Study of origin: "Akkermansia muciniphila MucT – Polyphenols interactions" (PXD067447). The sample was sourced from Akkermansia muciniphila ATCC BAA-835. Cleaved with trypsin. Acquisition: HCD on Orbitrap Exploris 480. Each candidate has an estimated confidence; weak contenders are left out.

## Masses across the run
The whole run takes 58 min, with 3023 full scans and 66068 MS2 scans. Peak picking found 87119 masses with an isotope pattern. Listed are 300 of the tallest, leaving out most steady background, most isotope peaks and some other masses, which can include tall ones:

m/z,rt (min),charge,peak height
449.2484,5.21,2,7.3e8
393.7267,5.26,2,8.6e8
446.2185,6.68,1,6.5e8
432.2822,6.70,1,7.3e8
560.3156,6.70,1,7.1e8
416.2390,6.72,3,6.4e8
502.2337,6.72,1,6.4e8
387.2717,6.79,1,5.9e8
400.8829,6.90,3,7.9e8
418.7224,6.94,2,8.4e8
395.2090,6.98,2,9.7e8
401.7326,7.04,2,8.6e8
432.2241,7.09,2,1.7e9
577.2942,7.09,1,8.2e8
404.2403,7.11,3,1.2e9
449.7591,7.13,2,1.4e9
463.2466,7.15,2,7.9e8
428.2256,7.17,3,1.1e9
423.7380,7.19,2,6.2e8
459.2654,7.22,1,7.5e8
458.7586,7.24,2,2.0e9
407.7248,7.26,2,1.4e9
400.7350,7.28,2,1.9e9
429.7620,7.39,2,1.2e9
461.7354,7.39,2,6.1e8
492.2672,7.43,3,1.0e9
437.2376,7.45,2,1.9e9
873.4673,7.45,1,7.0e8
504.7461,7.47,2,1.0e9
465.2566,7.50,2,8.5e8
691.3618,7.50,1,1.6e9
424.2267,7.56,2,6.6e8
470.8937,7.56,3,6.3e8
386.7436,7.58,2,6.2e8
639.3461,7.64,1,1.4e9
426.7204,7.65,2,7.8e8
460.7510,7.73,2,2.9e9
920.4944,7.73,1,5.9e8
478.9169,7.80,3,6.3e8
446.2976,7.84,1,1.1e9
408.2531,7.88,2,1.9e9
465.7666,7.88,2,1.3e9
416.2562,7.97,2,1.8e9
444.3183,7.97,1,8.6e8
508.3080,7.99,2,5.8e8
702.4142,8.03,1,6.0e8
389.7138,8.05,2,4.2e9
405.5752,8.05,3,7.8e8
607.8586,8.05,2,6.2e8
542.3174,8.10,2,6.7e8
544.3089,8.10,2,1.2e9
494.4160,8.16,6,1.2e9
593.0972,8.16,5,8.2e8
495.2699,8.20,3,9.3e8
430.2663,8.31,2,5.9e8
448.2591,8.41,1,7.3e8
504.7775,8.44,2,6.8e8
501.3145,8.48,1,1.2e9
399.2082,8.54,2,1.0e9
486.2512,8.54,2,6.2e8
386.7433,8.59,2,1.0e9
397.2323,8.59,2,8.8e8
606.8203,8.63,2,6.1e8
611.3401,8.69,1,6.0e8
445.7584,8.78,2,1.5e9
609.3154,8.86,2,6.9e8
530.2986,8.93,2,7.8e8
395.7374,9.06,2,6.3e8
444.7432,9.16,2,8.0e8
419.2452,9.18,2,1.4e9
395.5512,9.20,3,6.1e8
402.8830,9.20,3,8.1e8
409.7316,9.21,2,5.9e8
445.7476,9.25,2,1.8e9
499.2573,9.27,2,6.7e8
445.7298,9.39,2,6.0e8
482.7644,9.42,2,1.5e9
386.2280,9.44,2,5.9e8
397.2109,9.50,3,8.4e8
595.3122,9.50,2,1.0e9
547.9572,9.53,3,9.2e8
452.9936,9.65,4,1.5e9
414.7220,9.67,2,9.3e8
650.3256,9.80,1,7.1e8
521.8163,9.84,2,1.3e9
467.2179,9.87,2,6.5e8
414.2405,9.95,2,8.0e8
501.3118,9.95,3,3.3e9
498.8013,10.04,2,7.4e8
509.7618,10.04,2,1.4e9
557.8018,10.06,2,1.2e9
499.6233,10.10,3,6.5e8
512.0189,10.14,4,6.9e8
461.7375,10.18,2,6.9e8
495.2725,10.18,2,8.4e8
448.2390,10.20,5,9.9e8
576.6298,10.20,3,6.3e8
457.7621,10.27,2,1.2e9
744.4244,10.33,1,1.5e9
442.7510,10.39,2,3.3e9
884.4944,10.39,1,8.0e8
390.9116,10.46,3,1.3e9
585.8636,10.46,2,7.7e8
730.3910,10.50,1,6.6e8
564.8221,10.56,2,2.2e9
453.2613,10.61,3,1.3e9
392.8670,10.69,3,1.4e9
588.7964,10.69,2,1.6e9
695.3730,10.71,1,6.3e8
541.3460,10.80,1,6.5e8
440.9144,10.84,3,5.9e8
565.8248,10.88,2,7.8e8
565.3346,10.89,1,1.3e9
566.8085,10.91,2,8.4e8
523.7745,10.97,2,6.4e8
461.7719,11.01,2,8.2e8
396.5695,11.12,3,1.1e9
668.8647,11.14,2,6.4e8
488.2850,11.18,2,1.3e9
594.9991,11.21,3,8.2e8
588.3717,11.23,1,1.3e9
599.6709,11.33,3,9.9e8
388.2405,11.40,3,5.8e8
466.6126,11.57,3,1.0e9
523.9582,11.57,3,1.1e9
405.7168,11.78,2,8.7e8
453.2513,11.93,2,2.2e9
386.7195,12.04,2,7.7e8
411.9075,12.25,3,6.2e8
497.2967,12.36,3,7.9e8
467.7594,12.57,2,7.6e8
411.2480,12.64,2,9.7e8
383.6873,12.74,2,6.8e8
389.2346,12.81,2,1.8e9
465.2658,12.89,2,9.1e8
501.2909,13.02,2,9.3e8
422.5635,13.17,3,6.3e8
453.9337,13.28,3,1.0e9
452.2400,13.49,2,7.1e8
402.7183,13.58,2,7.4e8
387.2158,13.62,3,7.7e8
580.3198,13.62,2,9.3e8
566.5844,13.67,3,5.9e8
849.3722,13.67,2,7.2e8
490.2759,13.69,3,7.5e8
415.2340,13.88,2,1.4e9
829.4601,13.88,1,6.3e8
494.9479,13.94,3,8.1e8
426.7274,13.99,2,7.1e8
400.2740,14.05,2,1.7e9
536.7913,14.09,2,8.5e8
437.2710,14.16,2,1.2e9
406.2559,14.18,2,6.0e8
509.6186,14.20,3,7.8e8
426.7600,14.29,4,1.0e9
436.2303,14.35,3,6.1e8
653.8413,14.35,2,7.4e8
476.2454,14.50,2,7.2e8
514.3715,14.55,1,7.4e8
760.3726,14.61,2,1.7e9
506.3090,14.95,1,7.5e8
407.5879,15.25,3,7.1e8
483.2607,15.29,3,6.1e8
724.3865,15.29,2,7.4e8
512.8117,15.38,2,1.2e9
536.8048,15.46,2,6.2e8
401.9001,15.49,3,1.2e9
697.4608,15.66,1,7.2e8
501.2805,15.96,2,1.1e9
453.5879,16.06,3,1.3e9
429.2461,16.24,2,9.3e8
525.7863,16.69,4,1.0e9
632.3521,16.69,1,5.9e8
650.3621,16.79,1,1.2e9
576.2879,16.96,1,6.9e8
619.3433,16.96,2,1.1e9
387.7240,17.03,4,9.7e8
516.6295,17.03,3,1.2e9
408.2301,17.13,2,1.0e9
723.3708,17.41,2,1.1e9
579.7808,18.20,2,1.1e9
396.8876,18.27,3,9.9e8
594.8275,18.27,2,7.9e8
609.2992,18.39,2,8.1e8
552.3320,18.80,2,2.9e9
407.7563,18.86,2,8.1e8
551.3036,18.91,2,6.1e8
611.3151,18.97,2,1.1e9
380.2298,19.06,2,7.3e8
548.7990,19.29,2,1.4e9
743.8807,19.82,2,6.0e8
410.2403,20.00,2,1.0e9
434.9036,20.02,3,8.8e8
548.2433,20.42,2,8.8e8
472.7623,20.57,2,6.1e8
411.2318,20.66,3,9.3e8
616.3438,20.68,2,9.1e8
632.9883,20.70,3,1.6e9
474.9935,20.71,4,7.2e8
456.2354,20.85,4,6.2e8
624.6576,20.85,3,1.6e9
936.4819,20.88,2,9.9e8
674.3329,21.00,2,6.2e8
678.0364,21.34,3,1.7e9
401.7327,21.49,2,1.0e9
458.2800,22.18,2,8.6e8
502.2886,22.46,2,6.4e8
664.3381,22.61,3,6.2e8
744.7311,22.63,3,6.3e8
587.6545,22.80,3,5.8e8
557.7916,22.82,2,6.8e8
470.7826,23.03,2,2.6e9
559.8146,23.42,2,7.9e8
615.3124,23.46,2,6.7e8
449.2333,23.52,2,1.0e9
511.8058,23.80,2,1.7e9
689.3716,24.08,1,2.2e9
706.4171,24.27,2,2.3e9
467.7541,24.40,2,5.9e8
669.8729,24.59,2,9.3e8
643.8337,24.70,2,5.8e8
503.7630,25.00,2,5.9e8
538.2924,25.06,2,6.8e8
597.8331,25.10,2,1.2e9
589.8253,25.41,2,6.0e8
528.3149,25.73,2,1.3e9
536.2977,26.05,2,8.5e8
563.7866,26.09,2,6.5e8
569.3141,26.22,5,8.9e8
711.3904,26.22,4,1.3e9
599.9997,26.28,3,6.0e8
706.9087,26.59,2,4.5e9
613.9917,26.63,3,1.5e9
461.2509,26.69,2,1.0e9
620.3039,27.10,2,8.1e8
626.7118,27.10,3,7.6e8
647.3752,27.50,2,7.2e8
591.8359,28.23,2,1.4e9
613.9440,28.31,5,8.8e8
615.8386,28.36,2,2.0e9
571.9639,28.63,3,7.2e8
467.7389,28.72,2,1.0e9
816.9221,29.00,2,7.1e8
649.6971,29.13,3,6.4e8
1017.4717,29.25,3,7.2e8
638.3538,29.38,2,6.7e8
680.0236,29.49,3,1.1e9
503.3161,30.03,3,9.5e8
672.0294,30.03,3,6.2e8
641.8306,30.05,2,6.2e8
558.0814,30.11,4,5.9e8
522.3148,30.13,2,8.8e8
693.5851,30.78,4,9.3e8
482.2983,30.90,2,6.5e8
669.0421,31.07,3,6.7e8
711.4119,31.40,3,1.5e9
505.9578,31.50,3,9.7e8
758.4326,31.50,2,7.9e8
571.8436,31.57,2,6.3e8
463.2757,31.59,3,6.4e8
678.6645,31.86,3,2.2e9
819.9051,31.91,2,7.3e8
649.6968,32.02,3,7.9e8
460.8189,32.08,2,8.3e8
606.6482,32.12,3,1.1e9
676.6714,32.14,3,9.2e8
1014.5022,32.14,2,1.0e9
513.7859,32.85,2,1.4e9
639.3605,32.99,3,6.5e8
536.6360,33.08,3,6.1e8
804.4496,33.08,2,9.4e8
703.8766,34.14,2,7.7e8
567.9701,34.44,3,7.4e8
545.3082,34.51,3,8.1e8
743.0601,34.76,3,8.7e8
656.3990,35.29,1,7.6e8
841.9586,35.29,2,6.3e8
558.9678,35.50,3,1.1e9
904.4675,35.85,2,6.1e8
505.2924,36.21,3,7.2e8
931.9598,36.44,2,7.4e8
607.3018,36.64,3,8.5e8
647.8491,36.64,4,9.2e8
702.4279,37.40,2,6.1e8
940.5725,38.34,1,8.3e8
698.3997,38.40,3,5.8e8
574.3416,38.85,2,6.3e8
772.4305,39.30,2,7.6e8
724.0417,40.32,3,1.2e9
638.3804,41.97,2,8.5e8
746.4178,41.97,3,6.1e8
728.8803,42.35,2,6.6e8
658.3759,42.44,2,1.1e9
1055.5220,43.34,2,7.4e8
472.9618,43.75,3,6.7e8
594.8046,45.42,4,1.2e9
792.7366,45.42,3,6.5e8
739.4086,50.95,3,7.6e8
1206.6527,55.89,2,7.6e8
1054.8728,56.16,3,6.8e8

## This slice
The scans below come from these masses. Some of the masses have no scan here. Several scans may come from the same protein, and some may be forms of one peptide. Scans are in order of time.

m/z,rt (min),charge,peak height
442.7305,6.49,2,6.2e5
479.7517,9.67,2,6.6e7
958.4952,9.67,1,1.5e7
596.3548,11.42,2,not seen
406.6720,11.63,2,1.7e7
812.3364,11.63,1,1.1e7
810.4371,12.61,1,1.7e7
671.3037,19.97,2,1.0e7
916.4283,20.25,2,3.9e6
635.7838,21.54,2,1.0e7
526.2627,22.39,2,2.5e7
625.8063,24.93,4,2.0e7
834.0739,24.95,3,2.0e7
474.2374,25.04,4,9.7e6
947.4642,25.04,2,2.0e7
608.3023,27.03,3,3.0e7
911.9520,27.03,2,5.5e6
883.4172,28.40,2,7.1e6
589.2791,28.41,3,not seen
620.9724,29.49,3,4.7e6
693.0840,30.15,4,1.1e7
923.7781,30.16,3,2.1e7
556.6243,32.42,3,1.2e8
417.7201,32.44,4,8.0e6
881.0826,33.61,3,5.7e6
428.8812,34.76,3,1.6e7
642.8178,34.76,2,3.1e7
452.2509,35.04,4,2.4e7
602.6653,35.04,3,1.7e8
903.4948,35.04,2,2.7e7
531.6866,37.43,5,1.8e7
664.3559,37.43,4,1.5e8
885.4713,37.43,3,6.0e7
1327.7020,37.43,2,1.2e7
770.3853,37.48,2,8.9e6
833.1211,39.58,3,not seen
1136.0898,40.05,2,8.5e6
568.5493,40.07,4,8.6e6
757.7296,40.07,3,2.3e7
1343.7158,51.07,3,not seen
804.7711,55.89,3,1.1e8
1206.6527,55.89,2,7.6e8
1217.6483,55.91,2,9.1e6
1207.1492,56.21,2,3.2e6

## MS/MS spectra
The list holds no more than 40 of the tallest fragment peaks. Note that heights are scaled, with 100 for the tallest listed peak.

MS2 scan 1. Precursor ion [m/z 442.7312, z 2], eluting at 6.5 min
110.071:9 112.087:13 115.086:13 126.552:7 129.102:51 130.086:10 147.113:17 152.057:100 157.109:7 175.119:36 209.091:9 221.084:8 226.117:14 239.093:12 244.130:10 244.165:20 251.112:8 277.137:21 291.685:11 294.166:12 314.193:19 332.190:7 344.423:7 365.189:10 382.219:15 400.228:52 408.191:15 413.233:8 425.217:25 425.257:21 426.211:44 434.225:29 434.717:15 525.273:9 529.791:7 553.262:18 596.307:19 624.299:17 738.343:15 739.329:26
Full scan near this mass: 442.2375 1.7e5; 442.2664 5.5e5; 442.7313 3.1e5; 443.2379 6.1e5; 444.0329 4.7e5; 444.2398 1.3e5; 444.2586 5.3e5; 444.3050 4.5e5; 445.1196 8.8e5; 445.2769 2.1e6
Best match: RHMQANK (prob. 0.95)
Fragment assignments:
110.071,immonium H
112.087,immonium R-NH3
129.102,y1-H2O
130.086,y1-NH3
147.113,y1
244.130,y2-NH3
277.137,b4++
294.166,b2
332.190,y3
553.262,b4
596.307,a5
624.299,b5
738.343,b6

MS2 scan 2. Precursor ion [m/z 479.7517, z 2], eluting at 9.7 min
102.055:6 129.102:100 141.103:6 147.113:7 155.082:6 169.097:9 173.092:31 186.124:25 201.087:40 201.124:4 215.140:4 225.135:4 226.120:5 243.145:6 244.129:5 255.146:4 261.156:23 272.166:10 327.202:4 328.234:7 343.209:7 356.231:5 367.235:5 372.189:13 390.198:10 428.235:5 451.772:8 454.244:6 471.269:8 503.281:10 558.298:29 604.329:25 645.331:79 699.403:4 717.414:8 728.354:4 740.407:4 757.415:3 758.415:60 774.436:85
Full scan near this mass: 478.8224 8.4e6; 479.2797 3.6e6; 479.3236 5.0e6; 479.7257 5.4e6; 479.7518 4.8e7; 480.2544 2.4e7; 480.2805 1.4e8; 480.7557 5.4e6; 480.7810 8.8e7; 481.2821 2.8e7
Best match: AELSSQAPR (prob. 0.99)
Fragment assignments:
102.055,immonium E
173.092,a2
201.087,b2
255.146,y2-NH3
343.209,y3
454.244,y4-NH3
471.269,y4
558.298,y5
645.331,y6
740.407,y7-H2O
758.415,y7

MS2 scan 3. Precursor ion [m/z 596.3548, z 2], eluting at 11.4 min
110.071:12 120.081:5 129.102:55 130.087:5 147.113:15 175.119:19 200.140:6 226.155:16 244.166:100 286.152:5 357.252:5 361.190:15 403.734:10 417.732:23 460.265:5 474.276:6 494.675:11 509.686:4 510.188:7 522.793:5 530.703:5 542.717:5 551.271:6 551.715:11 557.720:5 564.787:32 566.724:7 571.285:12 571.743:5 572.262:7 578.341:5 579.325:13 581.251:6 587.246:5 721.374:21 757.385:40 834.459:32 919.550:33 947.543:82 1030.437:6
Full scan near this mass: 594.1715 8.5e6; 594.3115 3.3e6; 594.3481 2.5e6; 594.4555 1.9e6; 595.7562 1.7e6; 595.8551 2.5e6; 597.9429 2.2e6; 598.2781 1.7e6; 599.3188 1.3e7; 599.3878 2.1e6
Best match: NALRHEIIPK as its M+1 isotope (prob. 0.80)
Fragment assignments:
110.071,immonium H
129.102,y1-H2O
130.087,y1-NH3
147.113,y1
226.155,y2-H2O
244.166,y2
357.252,y3
361.190,b6++
417.732,b7++
474.276,b8++
721.374,b6
834.459,b7
919.550,a8
947.543,b8

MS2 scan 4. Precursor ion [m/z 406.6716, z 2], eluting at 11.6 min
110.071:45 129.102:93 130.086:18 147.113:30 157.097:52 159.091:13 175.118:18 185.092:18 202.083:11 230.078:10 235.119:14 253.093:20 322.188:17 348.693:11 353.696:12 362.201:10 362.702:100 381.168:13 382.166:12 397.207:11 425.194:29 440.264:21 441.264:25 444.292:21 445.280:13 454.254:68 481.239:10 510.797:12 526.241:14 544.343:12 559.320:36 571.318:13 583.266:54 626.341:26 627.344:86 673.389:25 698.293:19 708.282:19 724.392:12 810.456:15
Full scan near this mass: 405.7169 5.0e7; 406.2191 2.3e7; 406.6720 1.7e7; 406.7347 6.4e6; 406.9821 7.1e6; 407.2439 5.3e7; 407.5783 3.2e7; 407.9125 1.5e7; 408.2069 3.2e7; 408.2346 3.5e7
Best match: NDGTCFR (prob. 0.99)
Fragment assignments:
175.118,y1
202.083,a2
230.078,b2
322.188,y2
425.194,y3
526.241,y4
583.266,y5
698.293,y6

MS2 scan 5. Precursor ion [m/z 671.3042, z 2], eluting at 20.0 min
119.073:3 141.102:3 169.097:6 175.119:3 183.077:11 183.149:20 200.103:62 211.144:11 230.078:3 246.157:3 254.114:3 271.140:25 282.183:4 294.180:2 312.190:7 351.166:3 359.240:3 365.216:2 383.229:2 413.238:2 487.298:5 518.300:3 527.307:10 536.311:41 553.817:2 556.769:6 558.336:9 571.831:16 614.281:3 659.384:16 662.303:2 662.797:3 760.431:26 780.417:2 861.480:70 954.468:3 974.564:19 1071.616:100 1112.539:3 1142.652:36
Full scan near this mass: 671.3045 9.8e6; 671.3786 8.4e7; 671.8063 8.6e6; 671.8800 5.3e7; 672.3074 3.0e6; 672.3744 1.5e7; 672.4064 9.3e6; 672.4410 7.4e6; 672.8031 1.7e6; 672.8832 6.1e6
Best match: NDGTC[Propionamide]FRWSGK (prob. 0.30)
Fragment assignments:
230.078,b2
556.769,y9++
614.281,y10++
662.303,precursor-H2O++
662.797,precursor-NH3++
780.417,y6
954.468,y7
1112.539,y9

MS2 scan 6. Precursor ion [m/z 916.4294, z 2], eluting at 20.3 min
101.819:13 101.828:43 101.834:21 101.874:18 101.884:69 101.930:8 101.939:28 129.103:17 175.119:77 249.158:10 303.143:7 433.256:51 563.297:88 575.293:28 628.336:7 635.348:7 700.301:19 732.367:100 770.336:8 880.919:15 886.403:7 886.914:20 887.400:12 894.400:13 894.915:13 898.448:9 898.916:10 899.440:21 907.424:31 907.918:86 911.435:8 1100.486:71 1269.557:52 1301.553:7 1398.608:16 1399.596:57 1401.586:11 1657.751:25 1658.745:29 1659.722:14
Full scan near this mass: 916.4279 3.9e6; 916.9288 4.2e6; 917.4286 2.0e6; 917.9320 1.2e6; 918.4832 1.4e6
Best match: unidentified

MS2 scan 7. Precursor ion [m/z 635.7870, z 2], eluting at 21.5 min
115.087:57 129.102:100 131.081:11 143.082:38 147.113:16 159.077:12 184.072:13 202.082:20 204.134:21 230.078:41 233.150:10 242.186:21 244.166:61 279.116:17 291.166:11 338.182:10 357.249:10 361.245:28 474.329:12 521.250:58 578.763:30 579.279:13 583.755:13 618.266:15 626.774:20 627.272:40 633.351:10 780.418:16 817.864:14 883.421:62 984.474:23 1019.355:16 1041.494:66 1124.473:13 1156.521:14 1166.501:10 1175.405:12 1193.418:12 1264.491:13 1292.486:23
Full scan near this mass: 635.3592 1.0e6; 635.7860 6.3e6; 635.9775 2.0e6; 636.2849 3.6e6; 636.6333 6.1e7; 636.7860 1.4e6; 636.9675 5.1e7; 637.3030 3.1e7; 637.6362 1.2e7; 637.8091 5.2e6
Against scan 4, this peptide measures about 458.23 Da heavier. The peaks in common include that scan's b2. Shifted by that mass: scan 4's y1 to 633.351 (y5 here), y2 to 780.418 (y6 here), y3 to 883.421 (y7 here), y4 to 984.474 (y8 here), y5 to 1041.494 (y9 here).
Best match: NDGTCFRWSGK (prob. 0.99)
Fragment assignments:
129.102,y1-H2O
131.081,internal GT-CO
147.113,y1
159.077,internal GT
202.082,a2
204.134,y2
230.078,b2
291.166,y3
521.250,y9++
578.763,y10++
626.774,precursor-H2O++
627.272,precursor-NH3++
633.351,y5
780.418,y6
883.421,y7
984.474,y8
1041.494,y9
1156.521,y10

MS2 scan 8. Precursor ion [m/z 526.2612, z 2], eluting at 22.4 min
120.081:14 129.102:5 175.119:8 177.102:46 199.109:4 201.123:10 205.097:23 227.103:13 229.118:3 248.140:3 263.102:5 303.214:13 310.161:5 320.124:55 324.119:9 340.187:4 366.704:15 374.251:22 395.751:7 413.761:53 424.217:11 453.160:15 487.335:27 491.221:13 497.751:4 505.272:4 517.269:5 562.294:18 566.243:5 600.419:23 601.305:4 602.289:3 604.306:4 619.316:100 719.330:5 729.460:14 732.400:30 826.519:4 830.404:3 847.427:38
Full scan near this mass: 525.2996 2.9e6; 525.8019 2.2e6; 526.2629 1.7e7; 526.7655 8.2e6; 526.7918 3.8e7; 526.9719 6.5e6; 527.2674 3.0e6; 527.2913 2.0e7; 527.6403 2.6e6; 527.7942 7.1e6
Best match: GFDLGGSDRK (prob. 0.99)
Fragment assignments:
120.081,immonium F
129.102,y1-H2O
177.102,a2
201.123,internal DL-CO
205.097,b2
229.118,internal DL
263.102,internal FD
303.214,y2
310.161,y6++
320.124,b3
366.704,y7++
424.217,y8++
497.751,y9++
505.272,y4
562.294,y5
601.305,y6-H2O
602.289,y6-NH3
619.316,y6
732.400,y7
830.404,y8-NH3
847.427,y8

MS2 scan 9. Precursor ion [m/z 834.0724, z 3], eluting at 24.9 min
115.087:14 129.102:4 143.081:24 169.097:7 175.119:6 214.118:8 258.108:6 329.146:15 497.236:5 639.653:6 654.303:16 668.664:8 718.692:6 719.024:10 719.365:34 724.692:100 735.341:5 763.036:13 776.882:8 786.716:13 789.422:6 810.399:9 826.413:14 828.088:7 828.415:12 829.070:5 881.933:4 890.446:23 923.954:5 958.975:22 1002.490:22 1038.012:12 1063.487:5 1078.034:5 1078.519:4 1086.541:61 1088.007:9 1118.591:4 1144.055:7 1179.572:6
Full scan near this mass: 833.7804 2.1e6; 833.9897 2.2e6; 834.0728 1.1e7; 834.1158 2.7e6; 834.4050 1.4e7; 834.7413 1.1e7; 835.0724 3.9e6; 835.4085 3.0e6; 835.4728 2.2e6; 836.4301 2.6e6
Best match: AAADPASHQVDIALTRNDGTC[Propionamide]FR (prob. 0.70)
Fragment assignments:
115.087,a2
143.081,b2
169.097,internal PA
175.119,y1
214.118,b3
258.108,internal AAD
329.146,b4
497.236,b6
654.303,y5
719.365,y12++
763.036,y20+++
776.882,y13++
786.716,y21+++
810.399,y22+++
826.413,y14++
881.933,y15-NH3++
890.446,y15++
923.954,b18++
958.975,y16++
1002.490,y17++
1038.012,y18++
1063.487,b11
1078.034,y19-NH3++
1086.541,y19++
1144.055,y20++
1179.572,y21++

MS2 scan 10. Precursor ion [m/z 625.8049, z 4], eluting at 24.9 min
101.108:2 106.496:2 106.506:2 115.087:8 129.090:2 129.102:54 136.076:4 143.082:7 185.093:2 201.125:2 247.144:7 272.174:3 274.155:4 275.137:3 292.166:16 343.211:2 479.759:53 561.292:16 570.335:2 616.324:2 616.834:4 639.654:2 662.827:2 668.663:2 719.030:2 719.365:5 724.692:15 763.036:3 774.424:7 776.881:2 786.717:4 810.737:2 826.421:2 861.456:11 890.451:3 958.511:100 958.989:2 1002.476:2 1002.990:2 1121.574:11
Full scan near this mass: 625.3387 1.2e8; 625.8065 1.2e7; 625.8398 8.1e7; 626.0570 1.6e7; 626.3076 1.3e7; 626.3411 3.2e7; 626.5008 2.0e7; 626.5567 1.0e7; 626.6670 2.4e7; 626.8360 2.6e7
Best match: AAADPASHQVDIALTRNDGTC[Propionamide]FR (prob. 0.65)
Fragment assignments:
115.087,a2
143.082,b2
639.654,y16+++
662.827,y11++
668.663,y17+++
719.365,y12++
724.692,y19+++
763.036,y20+++
776.881,y13++
786.717,y21+++
826.421,y14++
890.451,y15++
958.989,y16++
1002.990,b20++

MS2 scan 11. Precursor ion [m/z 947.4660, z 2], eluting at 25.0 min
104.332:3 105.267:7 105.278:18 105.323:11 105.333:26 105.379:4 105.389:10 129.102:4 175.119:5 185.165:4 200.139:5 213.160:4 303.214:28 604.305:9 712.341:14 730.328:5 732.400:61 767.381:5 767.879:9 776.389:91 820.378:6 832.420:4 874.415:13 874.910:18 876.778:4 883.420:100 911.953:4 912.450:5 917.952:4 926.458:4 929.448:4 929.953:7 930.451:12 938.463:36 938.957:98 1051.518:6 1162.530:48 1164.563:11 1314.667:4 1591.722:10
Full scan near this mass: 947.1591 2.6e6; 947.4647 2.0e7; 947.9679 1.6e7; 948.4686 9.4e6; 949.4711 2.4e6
Best match: NLDGC[Propionamide]RIGFDLGGSDRK (prob. 0.40)
Fragment assignments:
129.102,y1-H2O
200.139,a2
303.214,y2
730.328,b6
732.400,y7
767.381,y14-H2O++
767.879,y14-NH3++
776.389,y14++
874.415,b16++
874.910,b16++ 13C
938.463,precursor-H2O++
938.957,precursor-NH3++
1051.518,y10
1162.530,b10
1591.722,b15

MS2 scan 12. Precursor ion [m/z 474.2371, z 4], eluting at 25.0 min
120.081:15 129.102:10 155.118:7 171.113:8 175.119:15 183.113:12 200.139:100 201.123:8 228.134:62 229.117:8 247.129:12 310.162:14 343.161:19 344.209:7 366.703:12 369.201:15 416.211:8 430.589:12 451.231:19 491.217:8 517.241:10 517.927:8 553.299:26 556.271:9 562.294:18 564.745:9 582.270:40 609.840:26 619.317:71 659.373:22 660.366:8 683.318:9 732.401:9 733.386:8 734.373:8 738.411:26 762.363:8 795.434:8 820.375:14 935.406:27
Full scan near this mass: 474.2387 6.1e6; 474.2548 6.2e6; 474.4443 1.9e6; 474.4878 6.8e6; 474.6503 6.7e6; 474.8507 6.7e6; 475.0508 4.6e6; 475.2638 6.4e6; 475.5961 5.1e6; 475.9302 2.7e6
Best match: NLDGC[Propionamide]RIGFDLGGSDRK (prob. 0.35)
Fragment assignments:
120.081,immonium F
129.102,y1-H2O
171.113,internal IG
200.139,a2
201.123,internal LD-CO
228.134,b2
229.117,internal LD
310.162,y6++
343.161,b3
366.703,y7++
517.927,y14+++
556.271,y15+++
562.294,y5
619.317,y6
732.401,y7

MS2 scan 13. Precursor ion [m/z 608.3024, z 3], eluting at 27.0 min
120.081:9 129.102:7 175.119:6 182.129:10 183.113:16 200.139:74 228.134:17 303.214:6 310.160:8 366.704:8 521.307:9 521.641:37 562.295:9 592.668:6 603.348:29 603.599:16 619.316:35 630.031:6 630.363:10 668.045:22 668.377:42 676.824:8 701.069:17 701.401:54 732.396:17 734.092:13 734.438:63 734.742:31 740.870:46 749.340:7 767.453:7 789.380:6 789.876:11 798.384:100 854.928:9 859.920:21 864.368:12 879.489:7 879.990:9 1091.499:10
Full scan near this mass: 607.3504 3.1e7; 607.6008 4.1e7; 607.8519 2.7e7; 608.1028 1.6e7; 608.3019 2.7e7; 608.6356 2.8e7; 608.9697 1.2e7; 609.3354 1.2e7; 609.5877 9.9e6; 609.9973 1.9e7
Against scan 8, the neutral mass is about 771.38 Da heavier. The peaks in common include scan 8's y2, y5, y6, y6++, y7 and y7++. Moved by the same mass: scan 8's b3 to 1091.499 (b10 here).
Best match: NLDGCRIGFDLGGSDRK (prob. 0.90)
Fragment assignments:
120.081,immonium F
129.102,y1-H2O
200.139,a2
228.134,b2
303.214,y2
310.160,y6++
366.704,y7++
562.295,y5
619.316,y6
732.396,y7
740.870,y14++
789.380,y15-H2O++
789.876,y15-NH3++
798.384,y15++
854.928,y16++
1091.499,b10

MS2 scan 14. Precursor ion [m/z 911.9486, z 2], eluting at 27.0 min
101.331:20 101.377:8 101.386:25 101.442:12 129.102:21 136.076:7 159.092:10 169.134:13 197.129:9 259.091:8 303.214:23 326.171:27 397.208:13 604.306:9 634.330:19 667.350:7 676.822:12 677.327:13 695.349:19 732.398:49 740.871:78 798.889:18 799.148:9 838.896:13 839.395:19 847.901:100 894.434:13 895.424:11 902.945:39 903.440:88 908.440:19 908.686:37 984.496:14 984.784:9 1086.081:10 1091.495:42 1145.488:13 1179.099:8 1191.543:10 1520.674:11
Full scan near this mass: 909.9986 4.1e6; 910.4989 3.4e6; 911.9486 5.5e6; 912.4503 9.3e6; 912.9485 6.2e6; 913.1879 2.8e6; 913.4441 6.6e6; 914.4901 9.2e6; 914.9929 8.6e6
Same neutral mass as scan 13, in a different charge state and at about the same time. Shared peaks include scan 13's b10, y2, y7 and y14++.
Best match: NLDGCRIGFDLGGSDRK (prob. 0.90)
Fragment assignments:
129.102,y1-H2O
303.214,y2
732.398,y7
740.871,y14++
838.896,b16++
839.395,b16++ 13C
902.945,precursor-H2O++
903.440,precursor-NH3++
1091.495,b10
1520.674,b15

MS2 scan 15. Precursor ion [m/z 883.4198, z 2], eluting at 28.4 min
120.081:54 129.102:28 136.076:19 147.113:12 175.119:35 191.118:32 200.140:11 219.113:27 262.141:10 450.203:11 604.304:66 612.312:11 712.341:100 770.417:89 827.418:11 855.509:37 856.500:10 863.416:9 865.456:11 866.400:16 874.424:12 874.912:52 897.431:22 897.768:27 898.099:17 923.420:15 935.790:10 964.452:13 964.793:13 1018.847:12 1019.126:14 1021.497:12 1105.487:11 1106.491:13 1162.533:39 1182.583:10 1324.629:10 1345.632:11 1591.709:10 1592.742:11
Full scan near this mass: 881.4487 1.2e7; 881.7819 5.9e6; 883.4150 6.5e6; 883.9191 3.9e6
Best match: NLDGC[Propionamide]RIGFDLGGSDR (prob. 0.35)
Fragment assignments:
120.081,immonium F
175.119,y1
200.140,a2
604.304,y6
712.341,y13++
866.400,y8
874.912,precursor-NH3++
923.420,y9
1162.533,b10
1591.709,b15

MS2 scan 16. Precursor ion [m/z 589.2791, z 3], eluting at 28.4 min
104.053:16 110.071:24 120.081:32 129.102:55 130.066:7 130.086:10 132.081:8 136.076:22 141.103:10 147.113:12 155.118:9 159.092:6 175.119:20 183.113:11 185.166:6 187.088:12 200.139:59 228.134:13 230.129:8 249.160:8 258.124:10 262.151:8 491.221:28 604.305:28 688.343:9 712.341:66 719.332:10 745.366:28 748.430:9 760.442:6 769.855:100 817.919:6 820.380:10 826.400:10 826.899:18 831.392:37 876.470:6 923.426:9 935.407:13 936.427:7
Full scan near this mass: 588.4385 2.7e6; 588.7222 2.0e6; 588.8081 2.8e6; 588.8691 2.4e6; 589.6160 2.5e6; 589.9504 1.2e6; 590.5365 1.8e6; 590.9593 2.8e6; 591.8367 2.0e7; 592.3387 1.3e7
Relative to scan 13, this peptide measures about 57.07 Da lighter. Recurring here: that scan's b2. Shifted by that mass, divided by the ion's charge: that scan's y14++ to 712.341 (y13++ here), y15++ to 769.855 (y14++ here), y16++ to 826.400 (y15++ here).
Best match: NLDGC[Propionamide]RIGFDLGGSDR (prob. 0.70)
Fragment assignments:
120.081,immonium F
175.119,y1
200.139,a2
228.134,b2
491.221,y5
604.305,y6
712.341,y13++
719.332,y7
769.855,y14++
826.400,y15++
826.899,y15++ 13C
923.426,y9

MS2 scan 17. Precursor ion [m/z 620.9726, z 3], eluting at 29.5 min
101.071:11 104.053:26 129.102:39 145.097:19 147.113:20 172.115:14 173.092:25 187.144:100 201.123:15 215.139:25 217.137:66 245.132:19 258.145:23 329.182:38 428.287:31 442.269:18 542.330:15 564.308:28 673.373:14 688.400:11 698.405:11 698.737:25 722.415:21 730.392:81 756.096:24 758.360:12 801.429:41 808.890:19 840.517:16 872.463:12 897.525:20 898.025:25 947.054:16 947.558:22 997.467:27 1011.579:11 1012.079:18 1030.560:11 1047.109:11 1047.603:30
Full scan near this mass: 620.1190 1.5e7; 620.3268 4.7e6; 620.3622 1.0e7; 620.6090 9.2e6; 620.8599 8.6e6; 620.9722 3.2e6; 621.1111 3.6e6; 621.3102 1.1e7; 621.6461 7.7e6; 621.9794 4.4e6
Best match: MLTPDHFDSQSAELLR as its M+1 isotope (prob. 0.45); else MLTPDHFDSQ[Deamidated]SAELLR (prob. 0.05)
Fragment assignments for the first candidate:
101.071,immonium Q
104.053,immonium M
217.137,a2
245.132,b2
688.400,y6

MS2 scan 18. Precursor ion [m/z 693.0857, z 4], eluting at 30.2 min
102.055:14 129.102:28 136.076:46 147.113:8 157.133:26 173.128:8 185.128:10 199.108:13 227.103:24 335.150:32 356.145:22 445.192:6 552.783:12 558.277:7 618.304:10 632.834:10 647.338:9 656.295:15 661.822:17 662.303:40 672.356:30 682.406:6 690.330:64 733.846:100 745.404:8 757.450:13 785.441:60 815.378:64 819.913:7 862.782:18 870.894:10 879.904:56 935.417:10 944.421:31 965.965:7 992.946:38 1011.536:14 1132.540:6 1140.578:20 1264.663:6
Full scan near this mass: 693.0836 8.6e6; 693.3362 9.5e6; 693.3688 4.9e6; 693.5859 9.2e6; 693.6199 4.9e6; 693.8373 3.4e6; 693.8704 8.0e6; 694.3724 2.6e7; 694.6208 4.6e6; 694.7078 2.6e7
Best match: KVSVEELPEEYSGSMTLGRNLDGCR (prob. 0.90)
Fragment assignments:
102.055,immonium E
136.076,immonium Y
199.108,internal PE-CO
227.103,internal PE
335.150,y3
356.145,internal PEE
445.192,internal SVEE
552.783,y10++
618.304,y11++
661.822,y12++
662.303,y18+++
672.356,b6
690.330,y13++
733.846,y14++
757.450,a7
785.441,b7
815.378,y15++
870.894,y16-H2O++
879.904,y16++
935.417,y17-H2O++
944.421,y17++
992.946,y18++
1011.536,b9
1140.578,b10

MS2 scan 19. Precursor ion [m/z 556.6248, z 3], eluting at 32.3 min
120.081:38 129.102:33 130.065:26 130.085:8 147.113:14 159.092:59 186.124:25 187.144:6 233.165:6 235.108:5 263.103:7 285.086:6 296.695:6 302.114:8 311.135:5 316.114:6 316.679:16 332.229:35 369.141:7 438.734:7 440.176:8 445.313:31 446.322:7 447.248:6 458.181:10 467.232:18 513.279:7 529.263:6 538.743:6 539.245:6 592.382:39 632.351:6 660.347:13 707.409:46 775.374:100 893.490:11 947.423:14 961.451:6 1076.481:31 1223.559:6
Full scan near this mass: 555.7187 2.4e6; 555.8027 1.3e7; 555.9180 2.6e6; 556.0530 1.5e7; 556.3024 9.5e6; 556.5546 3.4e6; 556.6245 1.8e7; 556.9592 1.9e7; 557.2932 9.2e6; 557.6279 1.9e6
Best match: GGIREFDWDFIGKK (prob. 0.99)
Fragment assignments:
120.081,immonium F
129.102,y1-H2O
130.085,y1-NH3
147.113,y1
159.092,immonium W
186.124,internal GK
235.108,internal FD-CO
263.103,internal FD
296.695,y5++
302.114,internal DW
332.229,y3
438.734,y7-NH3++
445.313,y4
447.248,y7++
513.279,b5
538.743,b9++
539.245,b9++ 13C
592.382,y5
632.351,a6
660.347,b6
707.409,y6
775.374,b7
893.490,y7
961.451,b8
1076.481,b9
1223.559,b10

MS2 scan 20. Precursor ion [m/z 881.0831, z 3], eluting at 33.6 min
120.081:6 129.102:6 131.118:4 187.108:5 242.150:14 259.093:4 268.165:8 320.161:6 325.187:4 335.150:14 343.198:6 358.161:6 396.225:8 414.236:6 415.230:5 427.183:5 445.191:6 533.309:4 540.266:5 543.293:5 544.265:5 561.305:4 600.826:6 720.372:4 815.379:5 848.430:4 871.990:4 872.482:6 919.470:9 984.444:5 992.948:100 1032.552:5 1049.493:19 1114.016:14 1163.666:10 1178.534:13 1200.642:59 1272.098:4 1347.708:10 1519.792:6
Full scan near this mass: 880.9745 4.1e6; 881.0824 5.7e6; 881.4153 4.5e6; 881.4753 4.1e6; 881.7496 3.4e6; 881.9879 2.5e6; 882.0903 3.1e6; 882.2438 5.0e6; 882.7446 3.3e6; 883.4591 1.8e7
Against scan 18, the neutral mass is about 128.09 Da lighter. Recurring here: that scan's y3, y15++ and y18++. Shifted by that mass: scan 18's b6 to 544.265 (b5 here).
Best match: VSVEELPEEYSGSMTLGRNLDGCR (prob. 0.90)
Fragment assignments:
187.108,b2
259.093,internal EE
268.165,b3-H2O
335.150,y3
358.161,internal VEE
445.191,internal SVEE
544.265,b5
815.379,y15++
984.444,y18-NH3++
992.948,y18++
1049.493,y19++
1114.016,y20++
1178.534,y21++
Probably co-isolated: LQTAFPALAQTQLCQK (2+, m/z 880.97): b2 242.150, b3 343.198, b4 414.236, b5 561.305, y6 720.372, y7 848.430, y8 919.470, y9 1032.552, y11 1200.642, y12 1347.708, y14 1519.792

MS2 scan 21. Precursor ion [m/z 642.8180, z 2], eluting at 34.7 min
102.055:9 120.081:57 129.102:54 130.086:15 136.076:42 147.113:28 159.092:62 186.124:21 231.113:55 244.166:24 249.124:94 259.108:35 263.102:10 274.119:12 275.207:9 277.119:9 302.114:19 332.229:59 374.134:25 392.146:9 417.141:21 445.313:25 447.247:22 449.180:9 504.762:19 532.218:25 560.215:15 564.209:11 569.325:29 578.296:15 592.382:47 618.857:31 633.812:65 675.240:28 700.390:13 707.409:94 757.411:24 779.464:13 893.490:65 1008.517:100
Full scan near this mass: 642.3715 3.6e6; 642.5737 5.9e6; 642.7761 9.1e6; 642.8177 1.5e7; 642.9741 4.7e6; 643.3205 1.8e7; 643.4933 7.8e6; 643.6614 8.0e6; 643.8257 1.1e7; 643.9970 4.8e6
Relative to scan 19, this peptide measures about 383.23 Da lighter. Recurring here: that scan's y1, y3, y4, y5, y6, y7 and y7++. Shifted by that mass: scan 19's b6 to 277.119 (b2 here), b7 to 392.146 (b3 here).
Best match: EFDWDFIGKK (prob. 0.99)
Fragment assignments:
102.055,a1
120.081,immonium F
129.102,y1-H2O
130.086,y1-NH3
147.113,y1
159.092,immonium W
186.124,internal GK
249.124,a2
259.108,b2-H2O
263.102,internal FD
274.119,internal DW-CO
275.207,y2
277.119,b2
302.114,internal DW
332.229,y3
374.134,b3-H2O
392.146,b3
417.141,internal DWD
445.313,y4
447.247,y7++
449.180,internal FDW
504.762,y8++
560.215,b4-H2O
564.209,internal FDWD
578.296,y9++
592.382,y5
633.812,precursor-H2O++
675.240,b5-H2O
707.409,y6
893.490,y7
1008.517,y8

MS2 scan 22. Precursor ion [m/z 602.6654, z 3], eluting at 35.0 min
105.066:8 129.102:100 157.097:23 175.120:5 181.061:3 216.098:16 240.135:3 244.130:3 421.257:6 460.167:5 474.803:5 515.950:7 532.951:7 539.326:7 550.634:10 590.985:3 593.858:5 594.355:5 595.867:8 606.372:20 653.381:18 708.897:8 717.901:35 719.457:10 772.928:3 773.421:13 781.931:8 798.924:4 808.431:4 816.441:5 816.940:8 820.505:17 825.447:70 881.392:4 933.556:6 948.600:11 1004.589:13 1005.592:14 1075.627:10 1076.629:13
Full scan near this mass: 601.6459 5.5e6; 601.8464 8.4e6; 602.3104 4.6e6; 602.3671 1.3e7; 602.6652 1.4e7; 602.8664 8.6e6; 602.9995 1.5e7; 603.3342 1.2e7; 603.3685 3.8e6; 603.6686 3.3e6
Best match: GVSQEDIEKTLGKVFR (prob. 0.99)
Fragment assignments:
129.102,a2
157.097,b2
175.120,y1
216.098,internal SQ
244.130,b3
421.257,y3
460.167,internal SQED
474.803,y8++
539.326,y9++
550.634,y14+++
595.867,y10++
606.372,y5
653.381,y11++
708.897,y12-H2O++
717.901,y12++
719.457,y6
772.928,y13-H2O++
773.421,y13-NH3++
781.931,y13++
816.441,b15++
816.940,y14-NH3++
820.505,y7
825.447,y14++
948.600,y8

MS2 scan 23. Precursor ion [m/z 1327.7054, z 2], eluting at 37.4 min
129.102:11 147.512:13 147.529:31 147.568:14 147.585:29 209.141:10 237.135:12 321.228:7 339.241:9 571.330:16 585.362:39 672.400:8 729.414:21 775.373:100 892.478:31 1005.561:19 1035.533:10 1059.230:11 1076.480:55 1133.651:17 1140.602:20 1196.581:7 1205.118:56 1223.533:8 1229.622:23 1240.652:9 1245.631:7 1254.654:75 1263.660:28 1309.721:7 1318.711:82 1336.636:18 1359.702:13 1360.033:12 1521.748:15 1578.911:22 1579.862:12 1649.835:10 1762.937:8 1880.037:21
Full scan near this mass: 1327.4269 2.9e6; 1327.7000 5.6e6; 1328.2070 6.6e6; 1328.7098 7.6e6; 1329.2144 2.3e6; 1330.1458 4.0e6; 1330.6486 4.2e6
Compared with scan 19, this peptide measures about 986.54 Da heavier. The peaks in common include scan 19's b7, b9 and b10. Shifted by that mass: scan 19's y1 to 1133.651 (y10 here), y5 to 1578.911 (y14 here), y7 to 1880.037 (y16 here).
Best match: GGIREFDWDFIGKKIYGSPIEVK (prob. 0.99)
Fragment assignments:
129.102,y1-H2O
585.362,y5
672.400,y6
729.414,y7
775.373,b7
892.478,y8
1005.561,y9
1035.533,b18++
1076.480,b9
1133.651,y10
1140.602,b20++
1205.118,b21++
1223.533,b10
1245.631,b22-H2O++
1254.654,b22++
1318.711,precursor-H2O++
1336.636,b11
1521.748,b13
1578.911,y14
1649.835,b14
1762.937,b15
1880.037,y16

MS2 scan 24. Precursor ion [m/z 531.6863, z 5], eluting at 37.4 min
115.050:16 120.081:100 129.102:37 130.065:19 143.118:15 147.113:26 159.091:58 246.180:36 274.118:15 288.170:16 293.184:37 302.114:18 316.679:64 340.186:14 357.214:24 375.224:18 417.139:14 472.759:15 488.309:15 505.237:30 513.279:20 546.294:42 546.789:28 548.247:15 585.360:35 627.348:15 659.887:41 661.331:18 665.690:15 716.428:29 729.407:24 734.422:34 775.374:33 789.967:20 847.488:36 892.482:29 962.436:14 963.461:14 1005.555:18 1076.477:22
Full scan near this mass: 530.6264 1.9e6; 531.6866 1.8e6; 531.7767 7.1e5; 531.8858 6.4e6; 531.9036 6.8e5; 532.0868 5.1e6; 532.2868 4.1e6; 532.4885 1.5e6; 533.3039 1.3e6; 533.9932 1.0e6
The same neutral mass as scan 23, in a different charge state and at about the same time. Shared peaks include scan 23's b7, b9, y5, y7, y8 and y9.
Best match: GGIREFDWDFIGKKIYGSPIEVK (prob. 0.99)
Fragment assignments:
115.050,b2
120.081,immonium F
129.102,y1-H2O
147.113,y1
159.091,immonium W
246.180,y2
274.118,internal DW-CO
293.184,y5++
302.114,internal DW
340.186,internal PIE
357.214,y3-H2O
375.224,y3
417.139,internal DWD
488.309,y4
513.279,b5
548.247,internal REFD
585.360,y5
627.348,y16+++
659.887,y12++
665.690,y17+++
716.428,y13++
729.407,y7
775.374,b7
789.967,y14++
847.488,y15++
892.482,y8
1005.555,y9
1076.477,b9

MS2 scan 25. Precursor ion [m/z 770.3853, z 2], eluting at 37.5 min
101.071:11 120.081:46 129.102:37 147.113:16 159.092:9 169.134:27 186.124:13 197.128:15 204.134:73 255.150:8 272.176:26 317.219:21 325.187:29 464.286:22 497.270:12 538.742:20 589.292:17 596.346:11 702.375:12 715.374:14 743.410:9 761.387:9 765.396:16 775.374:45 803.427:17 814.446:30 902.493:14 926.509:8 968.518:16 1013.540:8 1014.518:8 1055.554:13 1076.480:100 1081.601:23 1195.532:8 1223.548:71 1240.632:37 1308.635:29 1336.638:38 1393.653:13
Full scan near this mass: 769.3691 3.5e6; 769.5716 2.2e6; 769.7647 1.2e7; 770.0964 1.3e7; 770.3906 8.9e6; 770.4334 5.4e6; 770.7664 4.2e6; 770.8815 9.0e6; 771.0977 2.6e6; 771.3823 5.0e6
Against scan 19, this peptide measures about 128.10 Da lighter. Recurring here: scan 19's b7, b9, b9++, b10 and y1. Shifted by that mass: scan 19's y3 to 204.134 (y2 here), y4 to 317.219 (y3 here), y5 to 464.286 (y4 here), y7 to 765.396 (y6 here).
Best match: GGIREFDWDFIGK (prob. 0.90)
Fragment assignments:
120.081,immonium F
129.102,y1-H2O
147.113,y1
159.092,immonium W
186.124,y2-H2O
204.134,y2
317.219,y3
464.286,y4
538.742,b9++
765.396,y6
775.374,b7
1076.480,b9
1223.548,b10
1308.635,a11
1336.638,b11
1393.653,b12
Probably co-isolated: VPASQIFAPGLPVQVTIKDQQA (3+, m/z 769.76): b2 197.128, y5 589.292, y6 702.375, b7 743.410, y7 803.427, b8 814.446, y8 902.493, b10 968.518, b11 1081.601

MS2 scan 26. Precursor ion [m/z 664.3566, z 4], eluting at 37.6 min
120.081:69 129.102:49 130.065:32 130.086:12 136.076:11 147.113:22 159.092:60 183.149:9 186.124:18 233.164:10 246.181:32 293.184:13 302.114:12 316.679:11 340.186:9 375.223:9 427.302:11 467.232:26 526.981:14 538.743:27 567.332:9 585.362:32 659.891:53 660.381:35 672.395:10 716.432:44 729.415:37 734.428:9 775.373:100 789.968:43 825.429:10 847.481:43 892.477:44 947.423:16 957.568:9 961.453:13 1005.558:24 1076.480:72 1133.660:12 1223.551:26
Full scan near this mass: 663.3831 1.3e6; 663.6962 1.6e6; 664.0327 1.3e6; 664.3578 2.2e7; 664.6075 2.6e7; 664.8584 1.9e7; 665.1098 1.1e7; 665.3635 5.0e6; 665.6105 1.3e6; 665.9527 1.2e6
Same neutral mass as scan 23, at another charge and at about the same time. The peaks in common include scan 23's b9, b10, y5, y6, y7, y8, y9 and y10.
Best match: GGIREFDWDFIGKKIYGSPIEVK (prob. 0.99)
Fragment assignments:
120.081,immonium F
129.102,y1-H2O
130.086,y1-NH3
136.076,immonium Y
147.113,y1
159.092,immonium W
186.124,internal GK
246.181,y2
293.184,y5++
302.114,internal DW
340.186,internal PIE
375.223,y3
427.302,internal IGKK
526.981,y14+++
538.743,b9++
567.332,y10++
585.362,y5
659.891,y12++
672.395,y6
716.432,y13++
729.415,y7
775.373,b7
789.968,y14++
825.429,b14++
847.481,y15++
892.477,y8
961.453,b8
1005.558,y9
1076.480,b9
1133.660,y10
1223.551,b10

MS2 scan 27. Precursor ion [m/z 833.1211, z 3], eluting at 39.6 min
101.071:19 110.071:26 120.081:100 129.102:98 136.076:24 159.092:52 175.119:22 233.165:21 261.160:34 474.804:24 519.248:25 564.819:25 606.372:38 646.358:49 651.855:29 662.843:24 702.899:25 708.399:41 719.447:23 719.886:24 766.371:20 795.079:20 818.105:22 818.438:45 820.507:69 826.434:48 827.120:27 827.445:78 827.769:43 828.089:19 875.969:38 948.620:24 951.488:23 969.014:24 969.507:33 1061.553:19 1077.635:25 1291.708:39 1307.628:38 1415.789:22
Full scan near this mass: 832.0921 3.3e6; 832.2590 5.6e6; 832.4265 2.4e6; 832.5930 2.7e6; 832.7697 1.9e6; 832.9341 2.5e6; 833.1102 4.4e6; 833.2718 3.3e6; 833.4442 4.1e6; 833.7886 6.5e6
Relative to scan 22, this peptide measures about 691.37 Da heavier. Recurring here: that scan's y1, y5, y6, y7 and y8++.
Best match: TSSLFRGVSQEDIEKTLGKVFR (prob. 0.90)
Fragment assignments:
101.071,immonium Q
120.081,immonium F
175.119,y1
474.804,y8++
606.372,y5
719.447,y6
766.371,b14-H2O++
820.507,y7
827.120,precursor-H2O+++
827.445,precursor-NH3+++
1077.635,y9
1307.628,b12

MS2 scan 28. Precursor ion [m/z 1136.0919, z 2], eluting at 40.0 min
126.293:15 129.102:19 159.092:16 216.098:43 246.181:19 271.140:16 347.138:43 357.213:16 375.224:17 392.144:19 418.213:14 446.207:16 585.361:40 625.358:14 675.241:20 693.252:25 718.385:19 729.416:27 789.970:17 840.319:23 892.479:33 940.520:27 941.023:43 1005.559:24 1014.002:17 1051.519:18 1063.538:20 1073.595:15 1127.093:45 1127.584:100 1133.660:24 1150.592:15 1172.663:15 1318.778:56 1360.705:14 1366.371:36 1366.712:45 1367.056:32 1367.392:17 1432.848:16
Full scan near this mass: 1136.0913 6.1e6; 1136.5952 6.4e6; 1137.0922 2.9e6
Relative to scan 24, this peptide measures about 383.23 Da lighter. Recurring here: scan 24's y2, y3, y5, y7, y8, y9 and y14++. Moved by the same mass: scan 24's b7 to 392.144 (b3 here), b9 to 693.252 (b5 here).
Best match: EFDWDFIGKKIYGSPIEVK (prob. 0.99)
Fragment assignments:
129.102,y1-H2O
159.092,immonium W
246.181,y2
357.213,y3-H2O
375.224,y3
392.144,b3
585.361,y5
675.241,b5-H2O
693.252,b5
729.416,y7
789.970,y14++
840.319,b6
892.479,y8
940.520,y16++
941.023,y16++ 13C
1005.559,y9
1127.093,precursor-H2O++
1127.584,precursor-NH3++
1133.660,y10
1318.778,y12

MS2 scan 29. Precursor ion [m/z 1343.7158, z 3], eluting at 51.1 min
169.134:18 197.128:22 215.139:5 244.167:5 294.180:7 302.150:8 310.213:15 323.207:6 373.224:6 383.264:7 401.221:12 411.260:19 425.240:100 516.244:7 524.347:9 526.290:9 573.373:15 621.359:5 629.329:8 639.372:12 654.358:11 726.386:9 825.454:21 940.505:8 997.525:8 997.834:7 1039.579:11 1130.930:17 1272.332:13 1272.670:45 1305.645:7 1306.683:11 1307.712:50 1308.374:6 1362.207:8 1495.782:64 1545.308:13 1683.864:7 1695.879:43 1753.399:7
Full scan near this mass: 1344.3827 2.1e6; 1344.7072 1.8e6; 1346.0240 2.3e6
Best match: ITPVLDPGFVPAVLWNQAFEAKAAADPASHQVDIALTR (prob. 0.90)
Fragment assignments:
197.128,b2-H2O
215.139,b2
294.180,b3-H2O
302.150,internal PGF
310.213,internal PVL
383.264,a4
401.221,internal PGFV
411.260,b4
425.240,internal PVLD
524.347,b5
573.373,y5
621.359,b6-H2O
639.372,b6
654.358,y12++
940.505,b9
1039.579,b10
1272.332,y36+++
1272.670,y36+++ 13C
1305.645,y24++
1307.712,y12
1362.207,y25++
1495.782,y28++
1545.308,y29++
1695.879,y32++
1753.399,y33++

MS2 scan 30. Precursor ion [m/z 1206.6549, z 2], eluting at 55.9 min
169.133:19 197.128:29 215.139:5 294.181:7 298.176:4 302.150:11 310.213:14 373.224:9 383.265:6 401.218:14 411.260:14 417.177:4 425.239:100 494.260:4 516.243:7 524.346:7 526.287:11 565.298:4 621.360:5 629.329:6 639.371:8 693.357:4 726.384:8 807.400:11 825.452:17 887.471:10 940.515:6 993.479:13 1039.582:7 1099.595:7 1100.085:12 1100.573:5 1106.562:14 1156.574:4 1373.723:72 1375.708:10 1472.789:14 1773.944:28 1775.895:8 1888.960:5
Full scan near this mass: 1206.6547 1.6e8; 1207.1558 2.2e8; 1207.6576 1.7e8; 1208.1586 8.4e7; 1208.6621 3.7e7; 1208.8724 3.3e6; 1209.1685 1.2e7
Relative to scan 29, the neutral mass is about 1616.83 Da lighter. The peaks in common include scan 29's b2, b4, b5, b6, b9 and b10. Shifted by that mass, divided by the ion's charge: scan 29's y32++ to 887.471 (y16++ here).
Best match: ITPVLDPGFVPAVLWNQAFEAK (prob. 0.99)
Fragment assignments:
197.128,b2-H2O
215.139,b2
294.181,b3-H2O
298.176,internal TPV
302.150,internal PGF
310.213,internal PVL
383.265,a4
401.218,internal PGFV
411.260,b4
417.177,internal DPGF
425.239,internal PVLD
494.260,y4
524.346,b5
565.298,y5
621.360,b6-H2O
639.371,b6
693.357,y6
807.400,y7
887.471,y16++
940.515,b9
993.479,y8
1039.582,b10
1099.595,y20++
1106.562,y9
1373.723,y12
1472.789,y13
1773.944,y16
1888.960,y17

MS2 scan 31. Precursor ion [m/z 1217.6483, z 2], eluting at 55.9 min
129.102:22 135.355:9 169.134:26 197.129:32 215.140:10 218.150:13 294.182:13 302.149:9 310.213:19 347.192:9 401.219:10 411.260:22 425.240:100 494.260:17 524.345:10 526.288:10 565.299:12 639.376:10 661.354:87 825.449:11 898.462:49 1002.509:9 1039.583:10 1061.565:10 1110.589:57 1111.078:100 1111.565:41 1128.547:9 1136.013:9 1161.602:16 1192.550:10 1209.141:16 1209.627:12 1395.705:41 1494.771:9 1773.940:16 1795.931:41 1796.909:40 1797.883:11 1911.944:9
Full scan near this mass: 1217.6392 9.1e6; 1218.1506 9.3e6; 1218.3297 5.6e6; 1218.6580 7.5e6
Best match: unknown

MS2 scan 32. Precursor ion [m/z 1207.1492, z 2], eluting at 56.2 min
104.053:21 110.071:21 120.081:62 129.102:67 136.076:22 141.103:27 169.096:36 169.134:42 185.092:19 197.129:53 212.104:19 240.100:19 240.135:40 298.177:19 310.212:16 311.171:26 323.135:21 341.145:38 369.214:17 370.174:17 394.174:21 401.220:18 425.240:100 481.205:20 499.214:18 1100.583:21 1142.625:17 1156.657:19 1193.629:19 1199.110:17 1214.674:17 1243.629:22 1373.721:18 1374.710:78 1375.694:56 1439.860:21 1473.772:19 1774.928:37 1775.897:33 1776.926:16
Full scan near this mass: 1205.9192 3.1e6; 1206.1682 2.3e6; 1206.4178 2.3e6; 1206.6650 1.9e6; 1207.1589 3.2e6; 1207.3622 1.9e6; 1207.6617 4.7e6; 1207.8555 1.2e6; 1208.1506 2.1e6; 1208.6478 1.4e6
Best match: ITPVLDPGFVPAVLWN[Deamidated]QAFEAK (prob. 0.25); else ITPVLDPGFVPAVLWNQ[Deamidated]AFEAK (prob. 0.20)
Fragment assignments for the first candidate:
120.081,immonium F
129.102,y1-H2O
197.129,b2-H2O
298.177,internal TPV
310.212,internal PVL
401.220,internal PGFV
425.240,internal PVLD
1374.710,y12
1473.772,y13
1774.928,y16

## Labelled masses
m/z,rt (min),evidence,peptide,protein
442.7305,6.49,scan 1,RHMQANK,Penicillin-insensitive transglycosylase (A0AAX0WMQ9)
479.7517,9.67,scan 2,AELSSQAPR,Penicillin-insensitive transglycosylase (A0AAX0WMQ9)
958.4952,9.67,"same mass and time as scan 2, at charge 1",AELSSQAPR,Penicillin-insensitive transglycosylase (A0AAX0WMQ9)
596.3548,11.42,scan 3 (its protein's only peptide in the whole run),NALRHEIIPK as its M+1 isotope (uncertain),"tilS, if the peptide is right (rests on one peptide)"
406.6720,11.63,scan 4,NDGTCFR,ROK family protein (B2UPF0)
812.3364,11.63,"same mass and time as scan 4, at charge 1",NDGTCFR,ROK family protein (B2UPF0)
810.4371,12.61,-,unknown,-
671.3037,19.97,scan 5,NDGTC[Propionamide]FRWSGK (only a guess),"ROK family protein (B2UPF0), if the peptide is right"
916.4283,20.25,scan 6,unknown,-
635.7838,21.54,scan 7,NDGTCFRWSGK,ROK family protein (B2UPF0)
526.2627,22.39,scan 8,GFDLGGSDRK,ROK family protein (B2UPF0)
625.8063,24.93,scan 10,AAADPASHQVDIALTRNDGTC[Propionamide]FR (uncertain),"ROK family protein (B2UPF0), if the peptide is right"
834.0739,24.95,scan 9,AAADPASHQVDIALTRNDGTC[Propionamide]FR (uncertain),"ROK family protein (B2UPF0), if the peptide is right"
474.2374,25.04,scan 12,NLDGC[Propionamide]RIGFDLGGSDRK (only a guess),"ROK family protein (B2UPF0), if the peptide is right"
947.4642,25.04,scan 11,NLDGC[Propionamide]RIGFDLGGSDRK (only a guess),"ROK family protein (B2UPF0), if the peptide is right"
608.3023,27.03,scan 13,NLDGCRIGFDLGGSDRK,ROK family protein (B2UPF0)
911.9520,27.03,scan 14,NLDGCRIGFDLGGSDRK,ROK family protein (B2UPF0)
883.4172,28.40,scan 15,NLDGC[Propionamide]RIGFDLGGSDR (only a guess),"ROK family protein (B2UPF0), if the peptide is right"
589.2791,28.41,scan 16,NLDGC[Propionamide]RIGFDLGGSDR (uncertain),"ROK family protein (B2UPF0), if the peptide is right"
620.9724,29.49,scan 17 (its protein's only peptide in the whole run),MLTPDHFDSQSAELLR as its M+1 isotope (only a guess),"tilS, if the peptide is right (rests on one peptide)"
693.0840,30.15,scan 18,KVSVEELPEEYSGSMTLGRNLDGCR,ROK family protein (B2UPF0)
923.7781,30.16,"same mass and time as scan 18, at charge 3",KVSVEELPEEYSGSMTLGRNLDGCR,ROK family protein (B2UPF0)
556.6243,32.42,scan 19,GGIREFDWDFIGKK,ROK family protein (B2UPF0)
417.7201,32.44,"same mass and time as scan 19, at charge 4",GGIREFDWDFIGKK,ROK family protein (B2UPF0)
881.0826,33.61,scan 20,VSVEELPEEYSGSMTLGRNLDGCR,ROK family protein (B2UPF0)
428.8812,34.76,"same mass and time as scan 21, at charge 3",EFDWDFIGKK,ROK family protein (B2UPF0)
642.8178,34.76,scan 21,EFDWDFIGKK,ROK family protein (B2UPF0)
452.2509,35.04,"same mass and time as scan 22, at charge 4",GVSQEDIEKTLGKVFR,ROK family protein (B2UPF0)
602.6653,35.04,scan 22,GVSQEDIEKTLGKVFR,ROK family protein (B2UPF0)
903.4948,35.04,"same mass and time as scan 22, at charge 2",GVSQEDIEKTLGKVFR,ROK family protein (B2UPF0)
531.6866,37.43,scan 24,GGIREFDWDFIGKKIYGSPIEVK,ROK family protein (B2UPF0)
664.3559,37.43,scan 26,GGIREFDWDFIGKKIYGSPIEVK,ROK family protein (B2UPF0)
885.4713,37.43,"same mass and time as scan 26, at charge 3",GGIREFDWDFIGKKIYGSPIEVK,ROK family protein (B2UPF0)
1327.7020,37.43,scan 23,GGIREFDWDFIGKKIYGSPIEVK,ROK family protein (B2UPF0)
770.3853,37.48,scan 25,GGIREFDWDFIGK,ROK family protein (B2UPF0)
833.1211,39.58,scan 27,TSSLFRGVSQEDIEKTLGKVFR,ROK family protein (B2UPF0)
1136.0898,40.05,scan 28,EFDWDFIGKKIYGSPIEVK,ROK family protein (B2UPF0)
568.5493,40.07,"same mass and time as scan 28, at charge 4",EFDWDFIGKKIYGSPIEVK,ROK family protein (B2UPF0)
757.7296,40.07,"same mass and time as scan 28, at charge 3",EFDWDFIGKKIYGSPIEVK,ROK family protein (B2UPF0)
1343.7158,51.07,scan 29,ITPVLDPGFVPAVLWNQAFEAKAAADPASHQVDIALTR,ROK family protein (B2UPF0)
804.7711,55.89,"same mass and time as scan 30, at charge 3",ITPVLDPGFVPAVLWNQAFEAK,ROK family protein (B2UPF0)
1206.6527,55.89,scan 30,ITPVLDPGFVPAVLWNQAFEAK,ROK family protein (B2UPF0)
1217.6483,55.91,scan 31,unknown,-
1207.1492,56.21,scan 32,ITPVLDPGFVPAVLWN[Deamidated]QAFEAK (only a guess),"ROK family protein (B2UPF0), if the peptide is right"

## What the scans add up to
- Scans 1 and 2: 2 peptides of Penicillin-insensitive transglycosylase (CXT95_00355, A0AAX0WMQ9). These scans cover residues 17-32 of its 856 residues.
- Scans 4, 7, 8, 13, 14, 18, 19, 20, 21, 22, 23, 24, 25, 26, 27, 28, 29 and 30: 15 peptides of ROK family protein (Amuc_0590, B2UPF0). These scans cover residues 7-55, 106-164 and 228-249 of its 460 residues. Scans 5, 9, 10, 11, 12, 15, 16 and 32 may belong here too.